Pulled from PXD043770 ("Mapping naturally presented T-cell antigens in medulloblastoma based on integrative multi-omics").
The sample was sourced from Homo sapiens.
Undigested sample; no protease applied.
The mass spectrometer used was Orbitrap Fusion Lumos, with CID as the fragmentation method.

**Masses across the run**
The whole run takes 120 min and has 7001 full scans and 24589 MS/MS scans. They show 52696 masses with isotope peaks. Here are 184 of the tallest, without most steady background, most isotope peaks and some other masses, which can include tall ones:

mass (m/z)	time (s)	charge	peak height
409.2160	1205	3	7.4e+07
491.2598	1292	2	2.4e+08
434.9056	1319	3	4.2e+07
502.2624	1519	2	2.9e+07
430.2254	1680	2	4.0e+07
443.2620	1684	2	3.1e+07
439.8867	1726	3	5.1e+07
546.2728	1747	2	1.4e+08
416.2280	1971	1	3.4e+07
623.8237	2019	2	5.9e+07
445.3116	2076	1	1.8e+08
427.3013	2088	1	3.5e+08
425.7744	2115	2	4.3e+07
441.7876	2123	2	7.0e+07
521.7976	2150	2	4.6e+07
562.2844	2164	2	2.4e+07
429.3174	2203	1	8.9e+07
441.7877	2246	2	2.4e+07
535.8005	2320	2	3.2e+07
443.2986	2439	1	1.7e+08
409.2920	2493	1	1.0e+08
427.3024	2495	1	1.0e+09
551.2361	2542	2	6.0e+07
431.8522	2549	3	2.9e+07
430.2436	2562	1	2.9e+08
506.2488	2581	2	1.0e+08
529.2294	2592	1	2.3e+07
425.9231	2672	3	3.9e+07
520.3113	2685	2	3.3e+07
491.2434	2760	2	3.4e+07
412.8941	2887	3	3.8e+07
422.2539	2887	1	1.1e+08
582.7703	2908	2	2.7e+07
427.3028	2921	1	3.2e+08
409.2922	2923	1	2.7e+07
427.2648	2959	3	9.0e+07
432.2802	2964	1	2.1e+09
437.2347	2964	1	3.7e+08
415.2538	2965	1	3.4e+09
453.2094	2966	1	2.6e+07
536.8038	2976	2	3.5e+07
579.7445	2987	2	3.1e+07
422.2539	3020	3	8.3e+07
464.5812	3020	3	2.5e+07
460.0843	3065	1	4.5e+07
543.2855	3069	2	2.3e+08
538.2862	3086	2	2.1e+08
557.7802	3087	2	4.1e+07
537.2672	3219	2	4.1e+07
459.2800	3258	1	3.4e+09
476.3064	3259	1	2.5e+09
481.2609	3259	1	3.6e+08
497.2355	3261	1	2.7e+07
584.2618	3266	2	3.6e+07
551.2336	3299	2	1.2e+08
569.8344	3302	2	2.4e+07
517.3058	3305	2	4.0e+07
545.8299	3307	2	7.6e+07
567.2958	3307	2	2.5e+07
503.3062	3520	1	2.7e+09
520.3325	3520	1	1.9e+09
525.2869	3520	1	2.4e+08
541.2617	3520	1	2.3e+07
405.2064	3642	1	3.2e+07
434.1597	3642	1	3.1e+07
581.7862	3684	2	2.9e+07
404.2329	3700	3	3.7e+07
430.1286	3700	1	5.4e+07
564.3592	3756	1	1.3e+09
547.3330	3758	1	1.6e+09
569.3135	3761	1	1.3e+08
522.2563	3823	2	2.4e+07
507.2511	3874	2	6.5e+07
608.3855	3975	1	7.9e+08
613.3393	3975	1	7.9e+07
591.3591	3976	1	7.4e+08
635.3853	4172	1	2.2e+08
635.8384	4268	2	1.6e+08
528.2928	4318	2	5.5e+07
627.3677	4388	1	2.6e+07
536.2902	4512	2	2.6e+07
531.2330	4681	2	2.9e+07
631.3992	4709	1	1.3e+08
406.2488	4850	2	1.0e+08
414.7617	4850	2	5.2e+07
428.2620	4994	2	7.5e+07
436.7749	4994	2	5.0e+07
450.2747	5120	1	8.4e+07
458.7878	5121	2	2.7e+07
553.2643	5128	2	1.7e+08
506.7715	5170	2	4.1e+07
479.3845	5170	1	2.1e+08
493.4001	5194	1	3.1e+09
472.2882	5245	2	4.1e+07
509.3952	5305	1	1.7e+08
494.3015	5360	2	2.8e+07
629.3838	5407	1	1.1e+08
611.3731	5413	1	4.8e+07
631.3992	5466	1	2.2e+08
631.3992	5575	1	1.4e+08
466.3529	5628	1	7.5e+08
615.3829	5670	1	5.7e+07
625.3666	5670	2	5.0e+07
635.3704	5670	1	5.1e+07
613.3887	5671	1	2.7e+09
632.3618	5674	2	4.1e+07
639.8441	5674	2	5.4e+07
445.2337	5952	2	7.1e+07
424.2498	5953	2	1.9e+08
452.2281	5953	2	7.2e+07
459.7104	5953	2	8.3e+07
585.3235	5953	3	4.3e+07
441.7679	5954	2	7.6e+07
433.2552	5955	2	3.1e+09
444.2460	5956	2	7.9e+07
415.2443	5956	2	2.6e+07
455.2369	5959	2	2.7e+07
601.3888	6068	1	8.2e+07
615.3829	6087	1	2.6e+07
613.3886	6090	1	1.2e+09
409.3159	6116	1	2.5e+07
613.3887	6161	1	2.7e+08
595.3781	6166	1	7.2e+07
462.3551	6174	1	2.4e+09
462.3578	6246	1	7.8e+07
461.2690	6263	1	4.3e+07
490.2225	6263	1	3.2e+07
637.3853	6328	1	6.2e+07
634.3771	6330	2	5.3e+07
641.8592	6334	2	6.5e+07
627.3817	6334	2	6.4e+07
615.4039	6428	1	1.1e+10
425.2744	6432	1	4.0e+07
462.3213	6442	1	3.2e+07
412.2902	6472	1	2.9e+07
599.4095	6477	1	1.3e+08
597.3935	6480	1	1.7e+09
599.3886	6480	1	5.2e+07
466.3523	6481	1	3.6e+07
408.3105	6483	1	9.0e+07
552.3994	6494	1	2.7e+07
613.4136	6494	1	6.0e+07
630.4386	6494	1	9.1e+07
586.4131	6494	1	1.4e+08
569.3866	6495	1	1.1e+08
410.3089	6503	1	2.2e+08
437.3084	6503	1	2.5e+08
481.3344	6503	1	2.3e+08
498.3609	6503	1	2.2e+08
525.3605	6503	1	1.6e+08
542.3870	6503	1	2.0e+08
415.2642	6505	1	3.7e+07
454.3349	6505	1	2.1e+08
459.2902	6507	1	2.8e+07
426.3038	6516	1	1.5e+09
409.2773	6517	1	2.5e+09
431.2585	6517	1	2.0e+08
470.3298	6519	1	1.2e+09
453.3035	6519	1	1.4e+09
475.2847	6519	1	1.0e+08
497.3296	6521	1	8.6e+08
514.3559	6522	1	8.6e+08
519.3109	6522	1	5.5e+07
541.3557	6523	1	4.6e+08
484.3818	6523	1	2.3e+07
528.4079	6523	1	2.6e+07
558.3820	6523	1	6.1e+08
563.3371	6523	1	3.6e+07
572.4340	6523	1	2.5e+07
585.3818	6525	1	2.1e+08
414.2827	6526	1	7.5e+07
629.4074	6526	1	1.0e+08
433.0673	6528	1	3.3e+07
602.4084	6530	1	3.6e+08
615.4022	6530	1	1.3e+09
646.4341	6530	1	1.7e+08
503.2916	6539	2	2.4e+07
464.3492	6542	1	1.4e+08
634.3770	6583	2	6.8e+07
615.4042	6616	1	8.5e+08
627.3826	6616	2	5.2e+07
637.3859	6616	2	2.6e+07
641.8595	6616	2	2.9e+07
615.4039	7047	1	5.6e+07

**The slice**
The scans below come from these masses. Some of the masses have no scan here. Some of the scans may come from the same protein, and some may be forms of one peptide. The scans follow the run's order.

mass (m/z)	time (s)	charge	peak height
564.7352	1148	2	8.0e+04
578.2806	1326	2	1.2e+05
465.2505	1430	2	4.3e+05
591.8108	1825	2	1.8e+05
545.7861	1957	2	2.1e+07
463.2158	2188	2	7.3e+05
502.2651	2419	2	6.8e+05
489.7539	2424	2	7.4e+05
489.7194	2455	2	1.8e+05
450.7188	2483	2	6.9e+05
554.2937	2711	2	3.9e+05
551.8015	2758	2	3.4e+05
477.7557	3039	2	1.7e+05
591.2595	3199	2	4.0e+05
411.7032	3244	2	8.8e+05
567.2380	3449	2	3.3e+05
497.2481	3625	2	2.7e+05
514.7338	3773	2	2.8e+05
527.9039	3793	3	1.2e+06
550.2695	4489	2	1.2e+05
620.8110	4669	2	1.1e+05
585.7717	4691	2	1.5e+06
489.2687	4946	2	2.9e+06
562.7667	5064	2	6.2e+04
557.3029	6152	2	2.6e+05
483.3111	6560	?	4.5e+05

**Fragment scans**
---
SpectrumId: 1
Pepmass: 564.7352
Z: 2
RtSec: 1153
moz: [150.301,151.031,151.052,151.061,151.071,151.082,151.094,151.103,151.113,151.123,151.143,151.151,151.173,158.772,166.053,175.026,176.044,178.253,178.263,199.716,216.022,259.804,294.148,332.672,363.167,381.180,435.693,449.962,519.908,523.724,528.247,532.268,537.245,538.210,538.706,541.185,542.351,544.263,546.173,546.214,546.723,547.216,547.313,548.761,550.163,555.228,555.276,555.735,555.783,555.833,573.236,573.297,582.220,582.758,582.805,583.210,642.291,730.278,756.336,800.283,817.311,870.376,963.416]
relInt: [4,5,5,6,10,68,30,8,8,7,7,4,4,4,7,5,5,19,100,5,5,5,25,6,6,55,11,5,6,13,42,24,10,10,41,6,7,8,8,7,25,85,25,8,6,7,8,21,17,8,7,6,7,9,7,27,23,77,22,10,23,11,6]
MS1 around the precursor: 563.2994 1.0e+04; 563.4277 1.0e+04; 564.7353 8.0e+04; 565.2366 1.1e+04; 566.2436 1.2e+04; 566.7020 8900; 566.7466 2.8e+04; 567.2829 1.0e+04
What each peak is: y1+ +M[Oxidation] = 166.053; y2+ +K = 294.148; y3+ +S = 381.180; y4+ +F = 528.247; y5+ +N = 642.291; y6+ +N = 756.336; y7+ +N = 870.376; y7++ = 435.693; b8+ = 963.416; y3-H2O+ = 363.167; b5-H2O+ = 583.210; b6-H2O+ = 730.278; b7-H2O+ = 817.311; p-H2O++ = 555.735
Best match: EENNNFSKM[Oxidation]
Conf.: very strong
From: Stathmin (STMN1, P16949) (or a close relative)

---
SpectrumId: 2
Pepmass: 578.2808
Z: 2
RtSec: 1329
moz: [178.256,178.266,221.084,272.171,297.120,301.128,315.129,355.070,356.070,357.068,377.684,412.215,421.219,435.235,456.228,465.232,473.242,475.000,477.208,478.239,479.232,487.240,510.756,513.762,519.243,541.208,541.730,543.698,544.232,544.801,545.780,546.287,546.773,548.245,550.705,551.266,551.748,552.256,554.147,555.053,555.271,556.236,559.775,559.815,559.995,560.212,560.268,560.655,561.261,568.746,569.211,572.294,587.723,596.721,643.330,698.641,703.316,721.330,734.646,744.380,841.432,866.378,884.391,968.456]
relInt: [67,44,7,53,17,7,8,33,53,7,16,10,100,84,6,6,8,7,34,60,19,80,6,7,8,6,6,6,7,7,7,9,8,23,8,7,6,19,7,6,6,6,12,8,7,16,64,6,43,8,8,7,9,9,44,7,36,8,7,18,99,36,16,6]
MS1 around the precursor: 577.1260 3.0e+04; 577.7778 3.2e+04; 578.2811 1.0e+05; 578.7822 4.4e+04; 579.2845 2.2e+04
What each peak is: y2+ +PR = 272.171; y3+ +Y = 435.235; y4+ +H = 572.294; y5+ +A = 643.330; y6+ +T = 744.380; y7+ +P = 841.432; y7++ = 421.219; y8++ +N = 478.239; y9++ +A = 513.762; b3+ +EAN = 315.129; b7+ = 721.330; b8+ +Y = 884.391; y4-NH3+ = 555.271; y7-H2O++ = 412.215; b3-H2O+ = 297.120; b7-H2O+ = 703.316; b8-H2O+ = 866.378; internal HY = 301.128
Best match: EANPTAHYPR
Conf.: very strong
From: Necdin (NDN, Q99608)

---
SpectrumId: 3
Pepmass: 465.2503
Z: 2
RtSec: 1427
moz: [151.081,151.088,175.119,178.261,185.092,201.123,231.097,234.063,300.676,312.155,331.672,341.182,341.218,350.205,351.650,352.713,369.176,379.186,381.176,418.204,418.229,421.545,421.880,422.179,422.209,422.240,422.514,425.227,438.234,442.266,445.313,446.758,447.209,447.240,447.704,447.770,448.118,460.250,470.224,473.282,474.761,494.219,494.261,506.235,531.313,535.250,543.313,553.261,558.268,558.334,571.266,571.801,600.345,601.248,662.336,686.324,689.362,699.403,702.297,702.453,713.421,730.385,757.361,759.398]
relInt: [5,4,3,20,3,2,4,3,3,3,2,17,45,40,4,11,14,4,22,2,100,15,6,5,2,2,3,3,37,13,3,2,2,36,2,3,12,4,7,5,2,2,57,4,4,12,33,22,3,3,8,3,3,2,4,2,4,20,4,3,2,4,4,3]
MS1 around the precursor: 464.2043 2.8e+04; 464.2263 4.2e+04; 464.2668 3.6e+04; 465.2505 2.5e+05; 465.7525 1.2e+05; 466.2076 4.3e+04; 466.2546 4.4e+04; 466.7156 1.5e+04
What each peak is: y4+ = 418.229; y5+ +I = 531.313; y7+ +PA = 699.403; y7++ = 350.205; b2+ +ET = 231.097; b4-H2O+ = 381.176; b5-H2O+ = 494.261
Best match: ETPAISPSK
Conf.: very weak
Not ruled out: ESGITTPPK - very weak
Another sequence also explains some of the peaks.
From: Deoxyuridine 5'-triphosphate nucleotidohydrolase, mitochondrial (DUT, P33316), if the peptide is right

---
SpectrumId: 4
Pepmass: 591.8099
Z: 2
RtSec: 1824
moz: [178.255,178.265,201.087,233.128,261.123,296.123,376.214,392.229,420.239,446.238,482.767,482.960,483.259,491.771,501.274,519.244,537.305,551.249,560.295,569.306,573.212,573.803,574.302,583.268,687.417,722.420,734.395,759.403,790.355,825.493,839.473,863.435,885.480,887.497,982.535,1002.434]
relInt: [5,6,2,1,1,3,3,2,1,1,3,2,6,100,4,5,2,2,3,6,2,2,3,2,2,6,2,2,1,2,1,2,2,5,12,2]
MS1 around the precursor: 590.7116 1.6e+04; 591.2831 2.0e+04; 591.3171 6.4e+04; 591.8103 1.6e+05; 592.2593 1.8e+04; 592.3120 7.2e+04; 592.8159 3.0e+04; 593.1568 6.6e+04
What each peak is: y2+ +NY = 296.123; y4+ +IK = 537.305; y6+ +GK = 722.420; y7+ +Y = 885.480; y8+ +P = 982.535; y8++ = 491.771; b2+ +AE = 201.087; b7+ = 759.403; b8+ +K = 887.497; b9++ +N = 501.274; y8-NH3++ = 483.259; internal PY-CO = 233.128; internal PY = 261.123; internal PYGK = 446.238; internal PYGKIK = 687.417
Best match: AEPYGKIKNY
Conf.: very strong
From: Matrin-3 (MATR3, P43243)

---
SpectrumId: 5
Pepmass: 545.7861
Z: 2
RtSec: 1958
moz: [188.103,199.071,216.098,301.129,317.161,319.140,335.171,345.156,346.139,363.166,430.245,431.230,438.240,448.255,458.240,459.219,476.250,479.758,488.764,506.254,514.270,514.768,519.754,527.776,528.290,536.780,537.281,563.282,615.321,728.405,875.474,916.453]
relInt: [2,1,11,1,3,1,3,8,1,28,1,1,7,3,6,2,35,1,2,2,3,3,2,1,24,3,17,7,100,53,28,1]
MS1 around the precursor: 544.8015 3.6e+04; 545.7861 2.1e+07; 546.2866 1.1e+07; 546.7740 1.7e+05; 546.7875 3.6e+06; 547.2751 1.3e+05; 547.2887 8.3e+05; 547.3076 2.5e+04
What each peak is: y4+ = 528.290; y5+ +S = 615.321; y6+ +I = 728.405; y7+ +F = 875.474; y7++ = 438.240; y8++ +T = 488.764; b2+ +NT = 216.098; b3+ +F = 363.166; b4+ +I = 476.250; b5+ +S = 563.282; b8+ +PQQ = 916.453; y8-H2O++ = 479.758; b2-NH3+ = 199.071; b3-H2O+ = 345.156; b3-NH3+ = 346.139; b4-H2O+ = 458.240; b4-NH3+ = 459.219; a2+ = 188.103; a3+ = 335.171; a4+ = 448.255; p-H2O++ = 536.780
Best match: NTFISPQQR
Conf.: very strong
From: Matrix Gla protein (MGP, P08493)

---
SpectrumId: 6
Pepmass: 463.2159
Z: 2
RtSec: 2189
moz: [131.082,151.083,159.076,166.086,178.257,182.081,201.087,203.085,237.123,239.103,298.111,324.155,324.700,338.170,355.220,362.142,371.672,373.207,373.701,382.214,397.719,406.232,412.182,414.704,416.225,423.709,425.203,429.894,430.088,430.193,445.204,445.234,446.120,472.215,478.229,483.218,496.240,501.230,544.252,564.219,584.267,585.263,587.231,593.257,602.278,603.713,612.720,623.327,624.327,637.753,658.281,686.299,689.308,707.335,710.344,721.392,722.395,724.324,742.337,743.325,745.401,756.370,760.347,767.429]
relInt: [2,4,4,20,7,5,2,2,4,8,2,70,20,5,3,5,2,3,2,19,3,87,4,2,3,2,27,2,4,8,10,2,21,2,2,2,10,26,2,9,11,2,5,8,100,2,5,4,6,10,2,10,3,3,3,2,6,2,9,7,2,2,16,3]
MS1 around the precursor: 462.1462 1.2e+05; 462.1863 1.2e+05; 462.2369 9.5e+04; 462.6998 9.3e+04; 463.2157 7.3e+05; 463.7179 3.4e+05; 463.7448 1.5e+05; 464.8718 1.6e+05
What each peak is: y1+ +F = 166.086; y2+ +A = 237.123; y3+ +S = 324.155; y4+ +T = 425.203; y5+ +A = 496.240; b2+ +AE = 201.087; b4+ +TQ = 430.193; b5+ +A = 501.230; b6+ +T = 602.278; b7+ +S = 689.308; b8+ +A = 760.347; y5-H2O+ = 478.229; y7-H2O+ = 707.335; b4-H2O+ = 412.182; b5-H2O+ = 483.218; b6-H2O+ = 584.267; b8-H2O+ = 742.337; b8-NH3+ = 743.325; internal SA-CO = 131.082; internal SA = 159.076
Best match: AETQATSAF
Conf.: very strong
From: Retinoblastoma-associated protein (RB1, P06400)

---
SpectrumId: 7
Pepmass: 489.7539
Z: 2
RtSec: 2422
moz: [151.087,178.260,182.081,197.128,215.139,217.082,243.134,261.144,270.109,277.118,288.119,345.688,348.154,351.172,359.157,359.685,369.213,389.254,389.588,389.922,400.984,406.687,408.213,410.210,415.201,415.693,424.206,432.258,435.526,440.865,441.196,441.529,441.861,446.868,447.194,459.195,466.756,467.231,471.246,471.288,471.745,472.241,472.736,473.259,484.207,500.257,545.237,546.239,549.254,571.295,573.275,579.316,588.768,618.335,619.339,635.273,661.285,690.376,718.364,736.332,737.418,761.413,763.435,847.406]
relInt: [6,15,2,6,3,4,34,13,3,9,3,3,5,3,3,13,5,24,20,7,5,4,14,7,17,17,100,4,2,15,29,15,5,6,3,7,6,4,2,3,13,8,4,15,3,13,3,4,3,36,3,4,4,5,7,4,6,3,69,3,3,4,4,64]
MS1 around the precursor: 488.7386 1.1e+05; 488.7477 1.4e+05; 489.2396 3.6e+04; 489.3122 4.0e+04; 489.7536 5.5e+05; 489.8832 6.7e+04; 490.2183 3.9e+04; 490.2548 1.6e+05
What each peak is: y2+ +EL = 261.144; y3+ +F = 408.213; b5+ = 500.257; b6+ +A = 571.295; b7+ +F = 718.364; b7++ = 359.685; b8+ +E = 847.406; b8++ = 424.206; y2-H2O+ = 243.134; b7-NH3++ = 351.172; b8-H2O++ = 415.201; b8-NH3++ = 415.693; internal FE = 277.118; internal AFE = 348.154
Best match: RASGQAFEL
Conf.: very strong
From: Stathmin (STMN1, P16949) (or a close relative)
Looks chimeric with: DTAAWTVGR, 2+, precursor 488.75. Ions: b2+ = 217.082; b3+ = 288.119; b4+ = 359.157; y4+ = 432.258; b5+ = 545.237; y5+ = 618.335

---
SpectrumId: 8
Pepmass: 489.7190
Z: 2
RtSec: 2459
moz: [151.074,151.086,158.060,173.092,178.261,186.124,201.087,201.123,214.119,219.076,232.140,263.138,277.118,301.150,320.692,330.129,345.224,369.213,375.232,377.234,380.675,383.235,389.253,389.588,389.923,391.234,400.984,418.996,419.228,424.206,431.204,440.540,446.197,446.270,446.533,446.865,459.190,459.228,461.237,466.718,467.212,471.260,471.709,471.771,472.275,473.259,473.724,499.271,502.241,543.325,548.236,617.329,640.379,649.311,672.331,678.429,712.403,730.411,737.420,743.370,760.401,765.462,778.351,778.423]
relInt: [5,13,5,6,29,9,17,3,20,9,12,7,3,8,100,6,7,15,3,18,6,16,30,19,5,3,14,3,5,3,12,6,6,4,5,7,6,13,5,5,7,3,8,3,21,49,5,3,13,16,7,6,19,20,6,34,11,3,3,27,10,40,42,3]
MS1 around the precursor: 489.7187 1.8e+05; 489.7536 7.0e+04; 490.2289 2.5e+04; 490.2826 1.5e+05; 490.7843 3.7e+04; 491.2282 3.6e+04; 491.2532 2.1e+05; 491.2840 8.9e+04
What each peak is: y3+ +HQF = 431.204; y4+ +A = 502.241; y5+ +F = 649.311; y6+ +E = 778.351; b2+ +AE = 201.087; b3+ +E = 330.129; b5+ +FA = 548.236; y2-NH3+ = 277.118; y6-H2O++ = 380.675; b4-H2O+ = 459.190; a2+ = 173.092
Best match: AEEFAHQF
Conf.: very strong
From: Genetic suppressor element 1 (GSE1, Q14687)

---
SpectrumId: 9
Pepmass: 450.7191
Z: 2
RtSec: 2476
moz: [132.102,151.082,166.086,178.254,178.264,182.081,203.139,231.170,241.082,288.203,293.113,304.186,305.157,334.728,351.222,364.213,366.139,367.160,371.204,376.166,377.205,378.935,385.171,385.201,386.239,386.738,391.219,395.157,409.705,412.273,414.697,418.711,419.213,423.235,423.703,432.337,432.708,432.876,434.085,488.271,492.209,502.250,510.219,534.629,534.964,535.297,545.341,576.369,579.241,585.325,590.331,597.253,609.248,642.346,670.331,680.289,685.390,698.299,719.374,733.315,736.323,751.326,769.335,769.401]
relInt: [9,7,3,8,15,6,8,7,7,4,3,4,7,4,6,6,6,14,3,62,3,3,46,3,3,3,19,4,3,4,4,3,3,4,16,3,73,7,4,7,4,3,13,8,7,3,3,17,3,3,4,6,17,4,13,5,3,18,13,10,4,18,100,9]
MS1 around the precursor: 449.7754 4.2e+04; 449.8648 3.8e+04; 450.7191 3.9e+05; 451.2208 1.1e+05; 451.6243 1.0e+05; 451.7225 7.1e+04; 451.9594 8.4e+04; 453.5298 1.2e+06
What each peak is: y1+ +I = 132.102; y2+ +A = 203.139; y3+ +T = 304.186; y4+ +S = 391.219; y5+ +P = 488.271; y6+ +P = 585.325; y7+ +G = 642.346; b5+ = 510.219; b6+ +S = 597.253; b7+ +T = 698.299; b8+ +A = 769.335; b2-H2O+ = 241.082; b4-H2O+ = 395.157; b5-H2O+ = 492.209; b6-H2O+ = 579.241; b7-H2O+ = 680.289; b8-H2O+ = 751.326
Best match: EEGPPSTAI
Conf.: very strong
From: Microtubule-associated protein 1A (MAP1A, P78559)

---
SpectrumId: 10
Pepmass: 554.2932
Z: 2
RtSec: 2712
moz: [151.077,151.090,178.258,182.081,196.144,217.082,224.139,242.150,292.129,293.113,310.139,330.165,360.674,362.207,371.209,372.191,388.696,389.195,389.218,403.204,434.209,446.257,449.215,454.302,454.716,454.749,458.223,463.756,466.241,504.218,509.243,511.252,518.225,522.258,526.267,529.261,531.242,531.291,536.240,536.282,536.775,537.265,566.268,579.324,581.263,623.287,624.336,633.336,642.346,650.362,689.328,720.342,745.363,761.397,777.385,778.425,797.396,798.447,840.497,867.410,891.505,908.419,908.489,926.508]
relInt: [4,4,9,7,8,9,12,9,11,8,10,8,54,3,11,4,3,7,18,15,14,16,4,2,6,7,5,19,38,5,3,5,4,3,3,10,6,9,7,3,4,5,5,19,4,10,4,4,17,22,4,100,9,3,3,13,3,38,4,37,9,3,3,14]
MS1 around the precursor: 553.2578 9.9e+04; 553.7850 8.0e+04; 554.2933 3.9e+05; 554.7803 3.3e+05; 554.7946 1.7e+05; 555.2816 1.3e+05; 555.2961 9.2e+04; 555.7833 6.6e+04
What each peak is: y1+ +Y = 182.081; y2+ +Q = 310.139; y3+ +R = 466.241; y4+ +L = 579.324; y5+ +A = 650.362; y6+ +Q = 778.425; y7+ +L = 891.505; y7++ = 446.257; b2+ +SE = 217.082; b3+ +L = 330.165; b4+ +Q = 458.223; b5+ +A = 529.261; b6+ +L = 642.346; b7+ +R = 798.447; b8+ +Q = 926.508; b8++ = 463.756; y2-H2O+ = 292.129; y2-NH3+ = 293.113; y3-NH3+ = 449.215; y5-NH3+ = 633.336; y6-NH3+ = 761.397; b5-H2O+ = 511.252; b6-H2O+ = 624.336; b8-H2O+ = 908.489; b8-H2O++ = 454.749
Best match: SELQALRQY
Conf.: very strong
From: Myomegalin (PDE4DIP, Q5VU43)
Looks chimeric with: QLFPGYGNGR, 2+, precursor 554.78. Ions: b2+ = 242.150; b3+ = 389.218; y4+ = 403.204; y5+ = 566.268; y6+ = 623.287; y7+ = 720.342; y8+ = 867.410

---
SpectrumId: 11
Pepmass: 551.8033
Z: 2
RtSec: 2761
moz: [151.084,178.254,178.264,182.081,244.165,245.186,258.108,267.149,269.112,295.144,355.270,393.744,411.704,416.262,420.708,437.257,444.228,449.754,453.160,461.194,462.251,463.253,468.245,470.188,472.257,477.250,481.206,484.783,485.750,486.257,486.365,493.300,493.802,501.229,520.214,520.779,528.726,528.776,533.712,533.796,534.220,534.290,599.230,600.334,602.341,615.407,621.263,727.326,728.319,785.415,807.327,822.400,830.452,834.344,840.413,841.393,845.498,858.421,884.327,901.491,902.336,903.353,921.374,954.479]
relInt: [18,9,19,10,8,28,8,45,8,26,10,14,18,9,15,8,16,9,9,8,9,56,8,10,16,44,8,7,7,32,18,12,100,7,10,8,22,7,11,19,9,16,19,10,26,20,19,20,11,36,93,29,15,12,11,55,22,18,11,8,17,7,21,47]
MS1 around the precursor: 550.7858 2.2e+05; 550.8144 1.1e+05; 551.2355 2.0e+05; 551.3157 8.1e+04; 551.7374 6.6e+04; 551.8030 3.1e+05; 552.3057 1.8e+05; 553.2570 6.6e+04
What each peak is: y2+ +LL = 245.186; y4+ +KI = 486.365; y5+ +E = 615.407; y7+ +TE = 845.498; b2+ +QE = 258.108; b7+ = 858.421; b8++ +L = 486.257; b4-H2O+ = 470.188; b5-H2O+ = 599.230; b6-H2O+ = 727.326; b7-H2O+ = 840.413; b7-NH3+ = 841.393; b7-H2O++ = 420.708; b8-NH3+ = 954.479; b8-H2O++ = 477.250; internal KIL = 355.270
Best match: QETEEKILL
Conf.: very strong
From: SWI/SNF-related matrix-associated actin-dependent regulator of chromatin subfamily A member 2 (SMARCA2, P51531)

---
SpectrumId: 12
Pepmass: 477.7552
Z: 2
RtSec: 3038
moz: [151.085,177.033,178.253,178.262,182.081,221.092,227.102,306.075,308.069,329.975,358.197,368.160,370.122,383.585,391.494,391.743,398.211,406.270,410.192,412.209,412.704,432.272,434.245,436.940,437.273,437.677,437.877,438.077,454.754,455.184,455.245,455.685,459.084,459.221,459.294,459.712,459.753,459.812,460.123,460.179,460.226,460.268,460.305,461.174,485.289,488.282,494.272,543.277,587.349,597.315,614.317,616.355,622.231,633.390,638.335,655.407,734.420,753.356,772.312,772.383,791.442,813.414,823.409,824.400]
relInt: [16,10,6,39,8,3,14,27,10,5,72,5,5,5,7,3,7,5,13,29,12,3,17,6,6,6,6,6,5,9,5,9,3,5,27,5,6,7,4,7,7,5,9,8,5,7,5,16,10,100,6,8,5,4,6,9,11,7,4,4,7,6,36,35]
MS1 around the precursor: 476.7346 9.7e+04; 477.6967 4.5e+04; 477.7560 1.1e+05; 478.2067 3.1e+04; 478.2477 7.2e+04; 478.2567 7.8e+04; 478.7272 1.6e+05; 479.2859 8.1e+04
What each peak is: y4+ = 488.282; y5+ +V = 587.349; y6+ +F = 734.420; y7+ +G = 791.442; b2+ +YG = 221.092; b3+ +F = 368.160; b7+ = 823.409; b7++ = 412.209
Best match: YGFVREAL
Conf.: strong
From: UBX domain-containing protein 6 (UBXN6, Q9BZV1)

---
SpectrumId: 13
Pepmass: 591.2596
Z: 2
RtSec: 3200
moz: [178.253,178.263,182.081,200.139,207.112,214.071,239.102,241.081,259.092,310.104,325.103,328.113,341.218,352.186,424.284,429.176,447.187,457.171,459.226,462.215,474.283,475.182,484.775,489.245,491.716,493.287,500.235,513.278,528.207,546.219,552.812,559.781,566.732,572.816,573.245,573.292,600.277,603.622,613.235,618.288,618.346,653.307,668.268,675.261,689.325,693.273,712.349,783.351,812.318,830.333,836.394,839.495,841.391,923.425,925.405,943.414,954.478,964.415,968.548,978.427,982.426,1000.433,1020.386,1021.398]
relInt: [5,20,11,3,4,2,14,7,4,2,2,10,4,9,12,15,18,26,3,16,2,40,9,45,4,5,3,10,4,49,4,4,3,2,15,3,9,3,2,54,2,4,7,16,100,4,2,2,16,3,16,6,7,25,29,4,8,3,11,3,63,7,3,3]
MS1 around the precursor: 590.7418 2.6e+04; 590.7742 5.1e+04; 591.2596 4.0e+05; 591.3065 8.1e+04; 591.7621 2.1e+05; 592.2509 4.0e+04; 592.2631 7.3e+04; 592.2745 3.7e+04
What each peak is: y1+ +Y = 182.081; y2+ +G = 239.102; y3+ +L = 352.186; y4+ +H = 489.245; y5+ +E = 618.288; y6+ +A = 689.325; y7+ +F = 836.394; y8+ +S = 923.425; y8++ = 462.215; b2+ +EE = 259.092; b6+ = 693.273; b7+ +H = 830.333; b8+ +L = 943.414; b9+ +G = 1000.433; y5-H2O+ = 600.277; b2-H2O+ = 241.081; b3-H2O+ = 328.113; b4-H2O+ = 475.182; b5-H2O+ = 546.219; b6-H2O+ = 675.261; b7-H2O+ = 812.318; b8-H2O+ = 925.405; b9-H2O+ = 982.426; b9-H2O++ = 491.716
Best match: EESFAEHLGY
Conf.: very strong
From: SWI/SNF-related matrix-associated actin-dependent regulator of chromatin subfamily A member 2 (SMARCA2, P51531)

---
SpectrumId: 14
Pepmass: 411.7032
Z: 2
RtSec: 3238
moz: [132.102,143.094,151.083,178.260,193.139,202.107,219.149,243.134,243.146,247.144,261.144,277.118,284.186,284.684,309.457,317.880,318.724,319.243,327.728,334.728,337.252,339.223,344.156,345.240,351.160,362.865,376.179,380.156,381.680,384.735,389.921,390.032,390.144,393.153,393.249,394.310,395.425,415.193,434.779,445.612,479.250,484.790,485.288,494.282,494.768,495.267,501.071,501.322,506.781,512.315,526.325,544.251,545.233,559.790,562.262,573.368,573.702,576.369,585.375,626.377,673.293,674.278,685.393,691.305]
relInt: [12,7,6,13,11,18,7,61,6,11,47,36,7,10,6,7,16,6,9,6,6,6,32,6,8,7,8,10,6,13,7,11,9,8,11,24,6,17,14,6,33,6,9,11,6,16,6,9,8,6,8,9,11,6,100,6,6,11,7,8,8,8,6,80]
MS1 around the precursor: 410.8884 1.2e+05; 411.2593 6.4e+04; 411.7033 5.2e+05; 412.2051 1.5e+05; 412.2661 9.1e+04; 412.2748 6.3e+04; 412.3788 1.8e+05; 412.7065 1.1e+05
Compared with scan 7, this peptide measures about 156.10 Da lighter. Recurring here: scan 7's y2+. Moved by the same mass: scan 7's b5+ to 344.156 (b4+ here), b6+ to 415.193 (b5+ here), b7+ to 562.262 (b6+ here), b8+ to 691.305 (b7+ here).
What each peak is: y1+ +L = 132.102; y2+ +E = 261.144; y4+ +AF = 479.250; b4+ = 344.156; b5+ +A = 415.193; b6+ +F = 562.262; b7+ +E = 691.305; y2-H2O+ = 243.134; b6-H2O+ = 544.251; b6-NH3+ = 545.233; b7-H2O+ = 673.293; b7-NH3+ = 674.278; internal FE = 277.118
Best match: ASGQAFEL
Conf.: moderate
Not ruled out: NQTAFEI - very weak
Another sequence also explains some of the peaks.
From: Stathmin (STMN1, P16949) (or a close relative), if the peptide is right

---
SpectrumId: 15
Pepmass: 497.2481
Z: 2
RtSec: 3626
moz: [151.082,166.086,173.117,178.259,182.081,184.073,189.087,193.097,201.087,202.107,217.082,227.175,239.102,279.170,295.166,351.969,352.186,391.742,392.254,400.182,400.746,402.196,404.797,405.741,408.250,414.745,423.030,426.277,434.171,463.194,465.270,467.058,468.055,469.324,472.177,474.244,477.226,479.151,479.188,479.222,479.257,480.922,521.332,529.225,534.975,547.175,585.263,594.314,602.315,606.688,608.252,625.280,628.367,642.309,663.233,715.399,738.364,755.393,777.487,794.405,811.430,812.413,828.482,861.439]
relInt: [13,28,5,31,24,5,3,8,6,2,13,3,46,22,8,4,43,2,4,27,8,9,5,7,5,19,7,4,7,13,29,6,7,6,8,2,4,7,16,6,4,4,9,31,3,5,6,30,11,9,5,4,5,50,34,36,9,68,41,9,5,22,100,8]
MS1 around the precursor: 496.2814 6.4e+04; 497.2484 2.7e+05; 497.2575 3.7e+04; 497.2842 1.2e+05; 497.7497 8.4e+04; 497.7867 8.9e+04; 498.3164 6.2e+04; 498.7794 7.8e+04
What each peak is: y1+ +Y = 182.081; y2+ +G = 239.102; y3+ +L = 352.186; y4+ +L = 465.270; y5+ +E = 594.314; b2+ +AE = 201.087; b4+ +AQ = 400.182; b5+ +E = 529.225; b6+ +L = 642.309; b7+ +L = 755.393; b8+ +G = 812.413; b6-NH3+ = 625.280; b7-NH3+ = 738.364; b8-H2O+ = 794.405; internal LL = 227.175
Best match: AEAQELLGY
Conf.: very strong
From: Large ribosomal subunit protein mL64 (GADD45GIP1, Q8TAE8)
Looks chimeric with: GENGNIILY, 2+, precursor 496.76. Ions: y2+ = 295.166; y3+ = 408.250; b5+ = 472.177; y4+ = 521.332; b6+ = 585.263; b8+ = 811.430

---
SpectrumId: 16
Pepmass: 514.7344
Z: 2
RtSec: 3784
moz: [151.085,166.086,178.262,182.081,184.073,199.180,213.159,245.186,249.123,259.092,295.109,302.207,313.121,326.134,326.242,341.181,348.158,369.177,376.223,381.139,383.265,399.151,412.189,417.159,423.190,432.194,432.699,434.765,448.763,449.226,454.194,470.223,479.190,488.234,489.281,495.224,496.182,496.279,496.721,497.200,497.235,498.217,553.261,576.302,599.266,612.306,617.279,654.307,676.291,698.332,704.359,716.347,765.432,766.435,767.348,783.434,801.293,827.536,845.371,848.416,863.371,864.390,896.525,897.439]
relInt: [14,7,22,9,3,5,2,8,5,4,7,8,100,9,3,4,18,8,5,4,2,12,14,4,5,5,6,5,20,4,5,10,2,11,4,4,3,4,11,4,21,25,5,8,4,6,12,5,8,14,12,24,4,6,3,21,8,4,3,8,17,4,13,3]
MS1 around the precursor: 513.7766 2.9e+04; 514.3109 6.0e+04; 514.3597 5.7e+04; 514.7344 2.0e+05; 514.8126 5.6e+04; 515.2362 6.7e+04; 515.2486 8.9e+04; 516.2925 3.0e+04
What each peak is: y1+ +F = 166.086; y2+ +M[Oxidation] = 313.121; y3+ +V = 412.189; y5+ +VT = 612.306; b2+ +EE = 259.092; b4+ +SA = 417.159; b6+ +VT = 617.279; b7+ +V = 716.347; b8+ +M[Oxidation] = 863.371; y2-CH4SO+ = 249.123; y2-H2O+ = 295.109; y4-H2O+ = 495.224; b4-H2O+ = 399.151; b5-H2O+ = 498.217; b6-H2O+ = 599.266; b7-H2O+ = 698.332; b8-H2O+ = 845.371; internal TVM[Oxidation] = 348.158
Best match: EESAVTVM[Oxidation]F
Conf.: very strong
From: Methionine adenosyltransferase 2 subunit beta (MAT2B, Q9NZL9)

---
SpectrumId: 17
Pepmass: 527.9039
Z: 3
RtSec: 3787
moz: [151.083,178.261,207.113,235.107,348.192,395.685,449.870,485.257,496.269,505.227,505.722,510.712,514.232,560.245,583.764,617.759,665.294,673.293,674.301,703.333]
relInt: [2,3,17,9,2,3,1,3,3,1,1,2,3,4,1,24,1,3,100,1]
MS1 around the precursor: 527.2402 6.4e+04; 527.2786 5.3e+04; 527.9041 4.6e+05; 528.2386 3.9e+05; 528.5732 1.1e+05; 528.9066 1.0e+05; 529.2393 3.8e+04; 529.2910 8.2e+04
What each peak is: y5++ = 395.685; y7++ +DD = 510.712; y8++ +V = 560.245; y9++ +D = 617.759; y10++ +I = 674.301; y10+++ = 449.870; b2+ +SF = 235.107; b3+ +I = 348.192; y10-H2O++ = 665.294; a2+ = 207.113
Best match: SFIDVDDERWHY
Conf.: very strong
From: Histone acetyltransferase type B catalytic subunit (HAT1, O14929)

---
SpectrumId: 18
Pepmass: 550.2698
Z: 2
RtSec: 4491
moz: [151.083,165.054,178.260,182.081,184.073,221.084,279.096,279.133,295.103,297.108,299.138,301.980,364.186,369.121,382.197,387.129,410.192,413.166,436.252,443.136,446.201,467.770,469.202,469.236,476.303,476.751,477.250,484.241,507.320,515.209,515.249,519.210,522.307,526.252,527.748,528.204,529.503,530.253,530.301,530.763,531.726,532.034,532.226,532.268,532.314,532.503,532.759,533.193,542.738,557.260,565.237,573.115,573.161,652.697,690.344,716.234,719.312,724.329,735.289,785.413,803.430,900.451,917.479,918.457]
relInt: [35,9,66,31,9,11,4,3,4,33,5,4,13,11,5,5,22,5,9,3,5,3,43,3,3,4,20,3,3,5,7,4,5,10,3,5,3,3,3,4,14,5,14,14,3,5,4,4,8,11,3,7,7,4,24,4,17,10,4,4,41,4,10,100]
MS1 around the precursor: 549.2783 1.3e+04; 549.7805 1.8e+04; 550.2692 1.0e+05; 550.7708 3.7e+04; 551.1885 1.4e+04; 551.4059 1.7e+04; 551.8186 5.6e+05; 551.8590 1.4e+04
What each peak is: y1+ +Y = 182.081; y2+ +D = 297.108; y3+ +L = 410.192; y4+ +F = 557.260; b6+ = 690.344; b7+ +L = 803.430; b8+ +D = 918.457; y2-H2O+ = 279.096; b5-NH3+ = 526.252; b7-H2O+ = 785.413; b8-H2O+ = 900.451
Best match: VLSENFLDY
Conf.: very strong
From: E3 ubiquitin-protein ligase HECW1 (HECW1, Q76N89)

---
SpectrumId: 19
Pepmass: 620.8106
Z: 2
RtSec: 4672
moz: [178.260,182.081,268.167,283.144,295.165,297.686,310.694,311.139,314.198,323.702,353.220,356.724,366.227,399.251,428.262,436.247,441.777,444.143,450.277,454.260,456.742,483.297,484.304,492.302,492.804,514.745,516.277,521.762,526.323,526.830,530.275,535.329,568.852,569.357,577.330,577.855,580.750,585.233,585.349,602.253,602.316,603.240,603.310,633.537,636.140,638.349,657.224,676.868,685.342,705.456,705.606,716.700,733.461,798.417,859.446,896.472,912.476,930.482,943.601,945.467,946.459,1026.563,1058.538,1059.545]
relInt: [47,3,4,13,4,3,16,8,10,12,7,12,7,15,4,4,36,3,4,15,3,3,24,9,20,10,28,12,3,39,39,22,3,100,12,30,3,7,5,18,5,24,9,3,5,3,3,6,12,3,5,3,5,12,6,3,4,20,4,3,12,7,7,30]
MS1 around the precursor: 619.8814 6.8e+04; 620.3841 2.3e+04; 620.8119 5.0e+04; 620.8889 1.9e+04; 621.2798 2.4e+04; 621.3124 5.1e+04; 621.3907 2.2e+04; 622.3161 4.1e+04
What each peak is: y1+ +Y = 182.081; y2+ +L = 295.165; y6+ = 859.446; y7+ +A = 930.482; b2+ +YF = 311.139; b5+ +AFR = 685.342; b7+ +NF = 946.459; b8+ +L = 1059.545; b8++ = 530.275; b8-NH3++ = 521.762; a2+ = 283.144
Best match: YFAFRNFLY
Conf.: very strong
From: SWI/SNF-related matrix-associated actin-dependent regulator of chromatin subfamily A member 2 (SMARCA2, P51531)

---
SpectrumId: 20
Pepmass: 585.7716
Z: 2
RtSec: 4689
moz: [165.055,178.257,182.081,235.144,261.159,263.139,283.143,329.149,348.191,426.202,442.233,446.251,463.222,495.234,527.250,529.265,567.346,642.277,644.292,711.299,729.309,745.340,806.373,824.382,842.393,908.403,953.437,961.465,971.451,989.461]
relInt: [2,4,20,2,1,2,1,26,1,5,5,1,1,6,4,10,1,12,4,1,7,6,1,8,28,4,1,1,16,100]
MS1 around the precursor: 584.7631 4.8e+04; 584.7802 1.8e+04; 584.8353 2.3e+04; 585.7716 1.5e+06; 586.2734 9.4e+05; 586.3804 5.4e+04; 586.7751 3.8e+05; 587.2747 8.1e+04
What each peak is: y1+ +Y = 182.081; y2+ +F = 329.149; y3+ +L = 442.233; y4+ +S = 529.265; y5+ +D = 644.292; y6+ +T = 745.340; y7+ +Y = 908.403; b2+ +YV = 263.139; b3+ +Y = 426.202; b4+ +T = 527.250; b5+ +D = 642.277; b6+ +S = 729.309; b7+ +L = 842.393; b8+ +F = 989.461; b6-H2O+ = 711.299; b7-H2O+ = 824.382; b8-H2O+ = 971.451; a2+ = 235.144; a8+ = 961.465; internal LF = 261.159; internal SLF = 348.191; internal DSLF = 463.222
Best match: YVYTDSLFY
Conf.: very strong
From: Fucose-1-phosphate guanylyltransferase (FPGT, O14772)

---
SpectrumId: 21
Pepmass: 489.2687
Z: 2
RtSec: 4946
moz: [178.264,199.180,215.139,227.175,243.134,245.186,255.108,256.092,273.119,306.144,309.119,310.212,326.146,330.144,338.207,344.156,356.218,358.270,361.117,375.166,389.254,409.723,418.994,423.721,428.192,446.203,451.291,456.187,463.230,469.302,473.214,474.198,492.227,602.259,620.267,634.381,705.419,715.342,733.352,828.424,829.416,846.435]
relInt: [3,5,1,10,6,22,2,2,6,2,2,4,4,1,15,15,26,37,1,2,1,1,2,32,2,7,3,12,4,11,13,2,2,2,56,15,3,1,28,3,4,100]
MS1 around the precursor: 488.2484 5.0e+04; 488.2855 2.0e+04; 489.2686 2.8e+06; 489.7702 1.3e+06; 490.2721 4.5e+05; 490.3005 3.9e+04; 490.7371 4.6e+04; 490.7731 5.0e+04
What each peak is: y2+ +IL = 245.186; y3+ +L = 358.270; y5+ +FE = 634.381; y6+ +A = 705.419; b3+ +SGQ = 273.119; b4+ +A = 344.156; b6+ +FE = 620.267; b7+ +L = 733.352; b8+ +I = 846.435; y2-H2O+ = 227.175; y4-H2O+ = 469.302; b3-H2O+ = 255.108; b3-NH3+ = 256.092; b4-H2O+ = 326.146; b5-H2O+ = 473.214; b5-NH3+ = 474.198; b6-H2O+ = 602.259; b7-H2O+ = 715.342; b8-H2O+ = 828.424; b8-NH3+ = 829.416; internal EL-CO = 215.139; internal EL = 243.134; internal ELI-H2O = 338.207; internal ELI = 356.218
Best match: SGQAFELIL
Conf.: very strong
From: Stathmin (STMN1, P16949) (or a close relative)

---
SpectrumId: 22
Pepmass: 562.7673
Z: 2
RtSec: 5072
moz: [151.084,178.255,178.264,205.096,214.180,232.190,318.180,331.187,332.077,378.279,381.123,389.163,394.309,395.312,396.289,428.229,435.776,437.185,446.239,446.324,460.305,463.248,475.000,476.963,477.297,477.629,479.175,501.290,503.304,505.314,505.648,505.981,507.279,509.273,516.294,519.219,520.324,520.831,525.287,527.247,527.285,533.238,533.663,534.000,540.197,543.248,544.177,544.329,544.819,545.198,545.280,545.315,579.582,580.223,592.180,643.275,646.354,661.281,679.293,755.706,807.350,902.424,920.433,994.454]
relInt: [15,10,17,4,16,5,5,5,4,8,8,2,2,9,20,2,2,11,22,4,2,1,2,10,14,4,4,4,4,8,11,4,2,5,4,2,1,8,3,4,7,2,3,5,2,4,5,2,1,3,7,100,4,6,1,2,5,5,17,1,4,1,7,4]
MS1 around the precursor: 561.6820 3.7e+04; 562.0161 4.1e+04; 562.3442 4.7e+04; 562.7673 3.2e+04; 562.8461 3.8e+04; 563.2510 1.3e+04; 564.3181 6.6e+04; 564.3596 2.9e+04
What each peak is: y1+ +W = 205.096; y2+ +L = 318.180; y3+ +Q = 446.239; y5+ +TV = 646.354; b4+ = 479.175; b5+ +T = 580.223; b6+ +V = 679.293; b7+ +Q = 807.350; b8+ +L = 920.433; y3-H2O+ = 428.229; b6-H2O+ = 661.281; b8-H2O+ = 902.424
Best match: SEDFTVQLW
Conf.: very strong
From: Telomerase protein component 1 (TEP1, Q99973)

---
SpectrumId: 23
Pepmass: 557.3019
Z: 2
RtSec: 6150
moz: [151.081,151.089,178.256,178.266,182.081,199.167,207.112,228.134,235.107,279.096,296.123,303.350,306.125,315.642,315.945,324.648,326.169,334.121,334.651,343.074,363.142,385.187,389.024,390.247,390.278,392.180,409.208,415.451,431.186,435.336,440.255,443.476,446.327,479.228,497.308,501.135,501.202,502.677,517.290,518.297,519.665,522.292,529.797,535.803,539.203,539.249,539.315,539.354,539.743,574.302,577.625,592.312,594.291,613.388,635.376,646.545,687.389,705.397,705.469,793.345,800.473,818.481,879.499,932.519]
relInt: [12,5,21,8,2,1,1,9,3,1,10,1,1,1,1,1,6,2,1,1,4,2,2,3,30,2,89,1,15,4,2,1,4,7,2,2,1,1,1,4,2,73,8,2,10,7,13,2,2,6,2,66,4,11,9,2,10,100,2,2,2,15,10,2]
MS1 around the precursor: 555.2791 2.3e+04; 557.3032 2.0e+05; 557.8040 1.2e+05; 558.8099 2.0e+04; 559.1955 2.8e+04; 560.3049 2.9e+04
What each peak is: y1+ +Y = 182.081; y2+ +N = 296.123; y3+ +L = 409.208; y4+ +L = 522.292; y5+ +I = 635.376; y7+ +PF = 879.499; b2+ +SF = 235.107; b4+ +PF = 479.228; b5+ +I = 592.312; b6+ +L = 705.397; b7+ +L = 818.481; b8+ +N = 932.519; y2-NH3+ = 279.096; y3-NH3+ = 392.180; b5-H2O+ = 574.302; b6-H2O+ = 687.389; b7-H2O+ = 800.473; a2+ = 207.112; internal LN = 228.134
Best match: SFPFILLNY
Conf.: very strong
From: Serine-protein kinase ATM (ATM, Q13315)

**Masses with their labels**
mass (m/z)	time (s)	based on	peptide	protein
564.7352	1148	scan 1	EENNNFSKM[Oxidation]	STMN1 (or a close relative)
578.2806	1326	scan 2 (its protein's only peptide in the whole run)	EANPTAHYPR	NDN (rests on one peptide)
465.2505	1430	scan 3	ETPAISPSK (only a guess)	DUT, if the peptide is right
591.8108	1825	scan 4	AEPYGKIKNY	MATR3
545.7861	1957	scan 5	NTFISPQQR	MGP
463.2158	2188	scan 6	AETQATSAF	RB1
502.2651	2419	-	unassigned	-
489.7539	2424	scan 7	RASGQAFEL	STMN1 (or a close relative)
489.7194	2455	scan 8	AEEFAHQF	GSE1
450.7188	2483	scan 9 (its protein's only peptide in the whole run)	EEGPPSTAI	MAP1A (rests on one peptide)
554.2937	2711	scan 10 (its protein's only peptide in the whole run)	SELQALRQY	PDE4DIP (rests on one peptide)
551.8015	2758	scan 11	QETEEKILL	SMARCA2
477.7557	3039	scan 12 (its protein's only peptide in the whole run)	YGFVREAL	UBXN6 (rests on one peptide)
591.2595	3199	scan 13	EESFAEHLGY	SMARCA2
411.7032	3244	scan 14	ASGQAFEL (uncertain)	STMN1 (or a close relative), if the peptide is right
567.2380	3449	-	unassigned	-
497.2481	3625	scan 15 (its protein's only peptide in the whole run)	AEAQELLGY	GADD45GIP1 (rests on one peptide)
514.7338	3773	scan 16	EESAVTVM[Oxidation]F	MAT2B
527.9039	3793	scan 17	SFIDVDDERWHY	HAT1
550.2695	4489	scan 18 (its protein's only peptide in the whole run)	VLSENFLDY	HECW1 (rests on one peptide)
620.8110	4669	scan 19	YFAFRNFLY	SMARCA2
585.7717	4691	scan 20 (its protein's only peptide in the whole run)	YVYTDSLFY	FPGT (rests on one peptide)
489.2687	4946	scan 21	SGQAFELIL	STMN1 (or a close relative)
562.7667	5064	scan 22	SEDFTVQLW	TEP1
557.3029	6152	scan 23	SFPFILLNY	ATM
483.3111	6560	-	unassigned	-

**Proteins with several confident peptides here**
- Scans 1, 7 and 21: 3 peptides of Stathmin (STMN1, P16949). These scans cover residues 14-24 and 88-96 of its 149 residues. Each could also come from a close relative. Scan 14 may belong here too.
- Scans 11, 13 and 19: 3 peptides of SWI/SNF-related matrix-associated actin-dependent regulator of chromatin subfamily A member 2 (SMARCA2, P51531). These scans cover residues 654-662, 1026-1035 and 1085-1093 of its 1590 residues.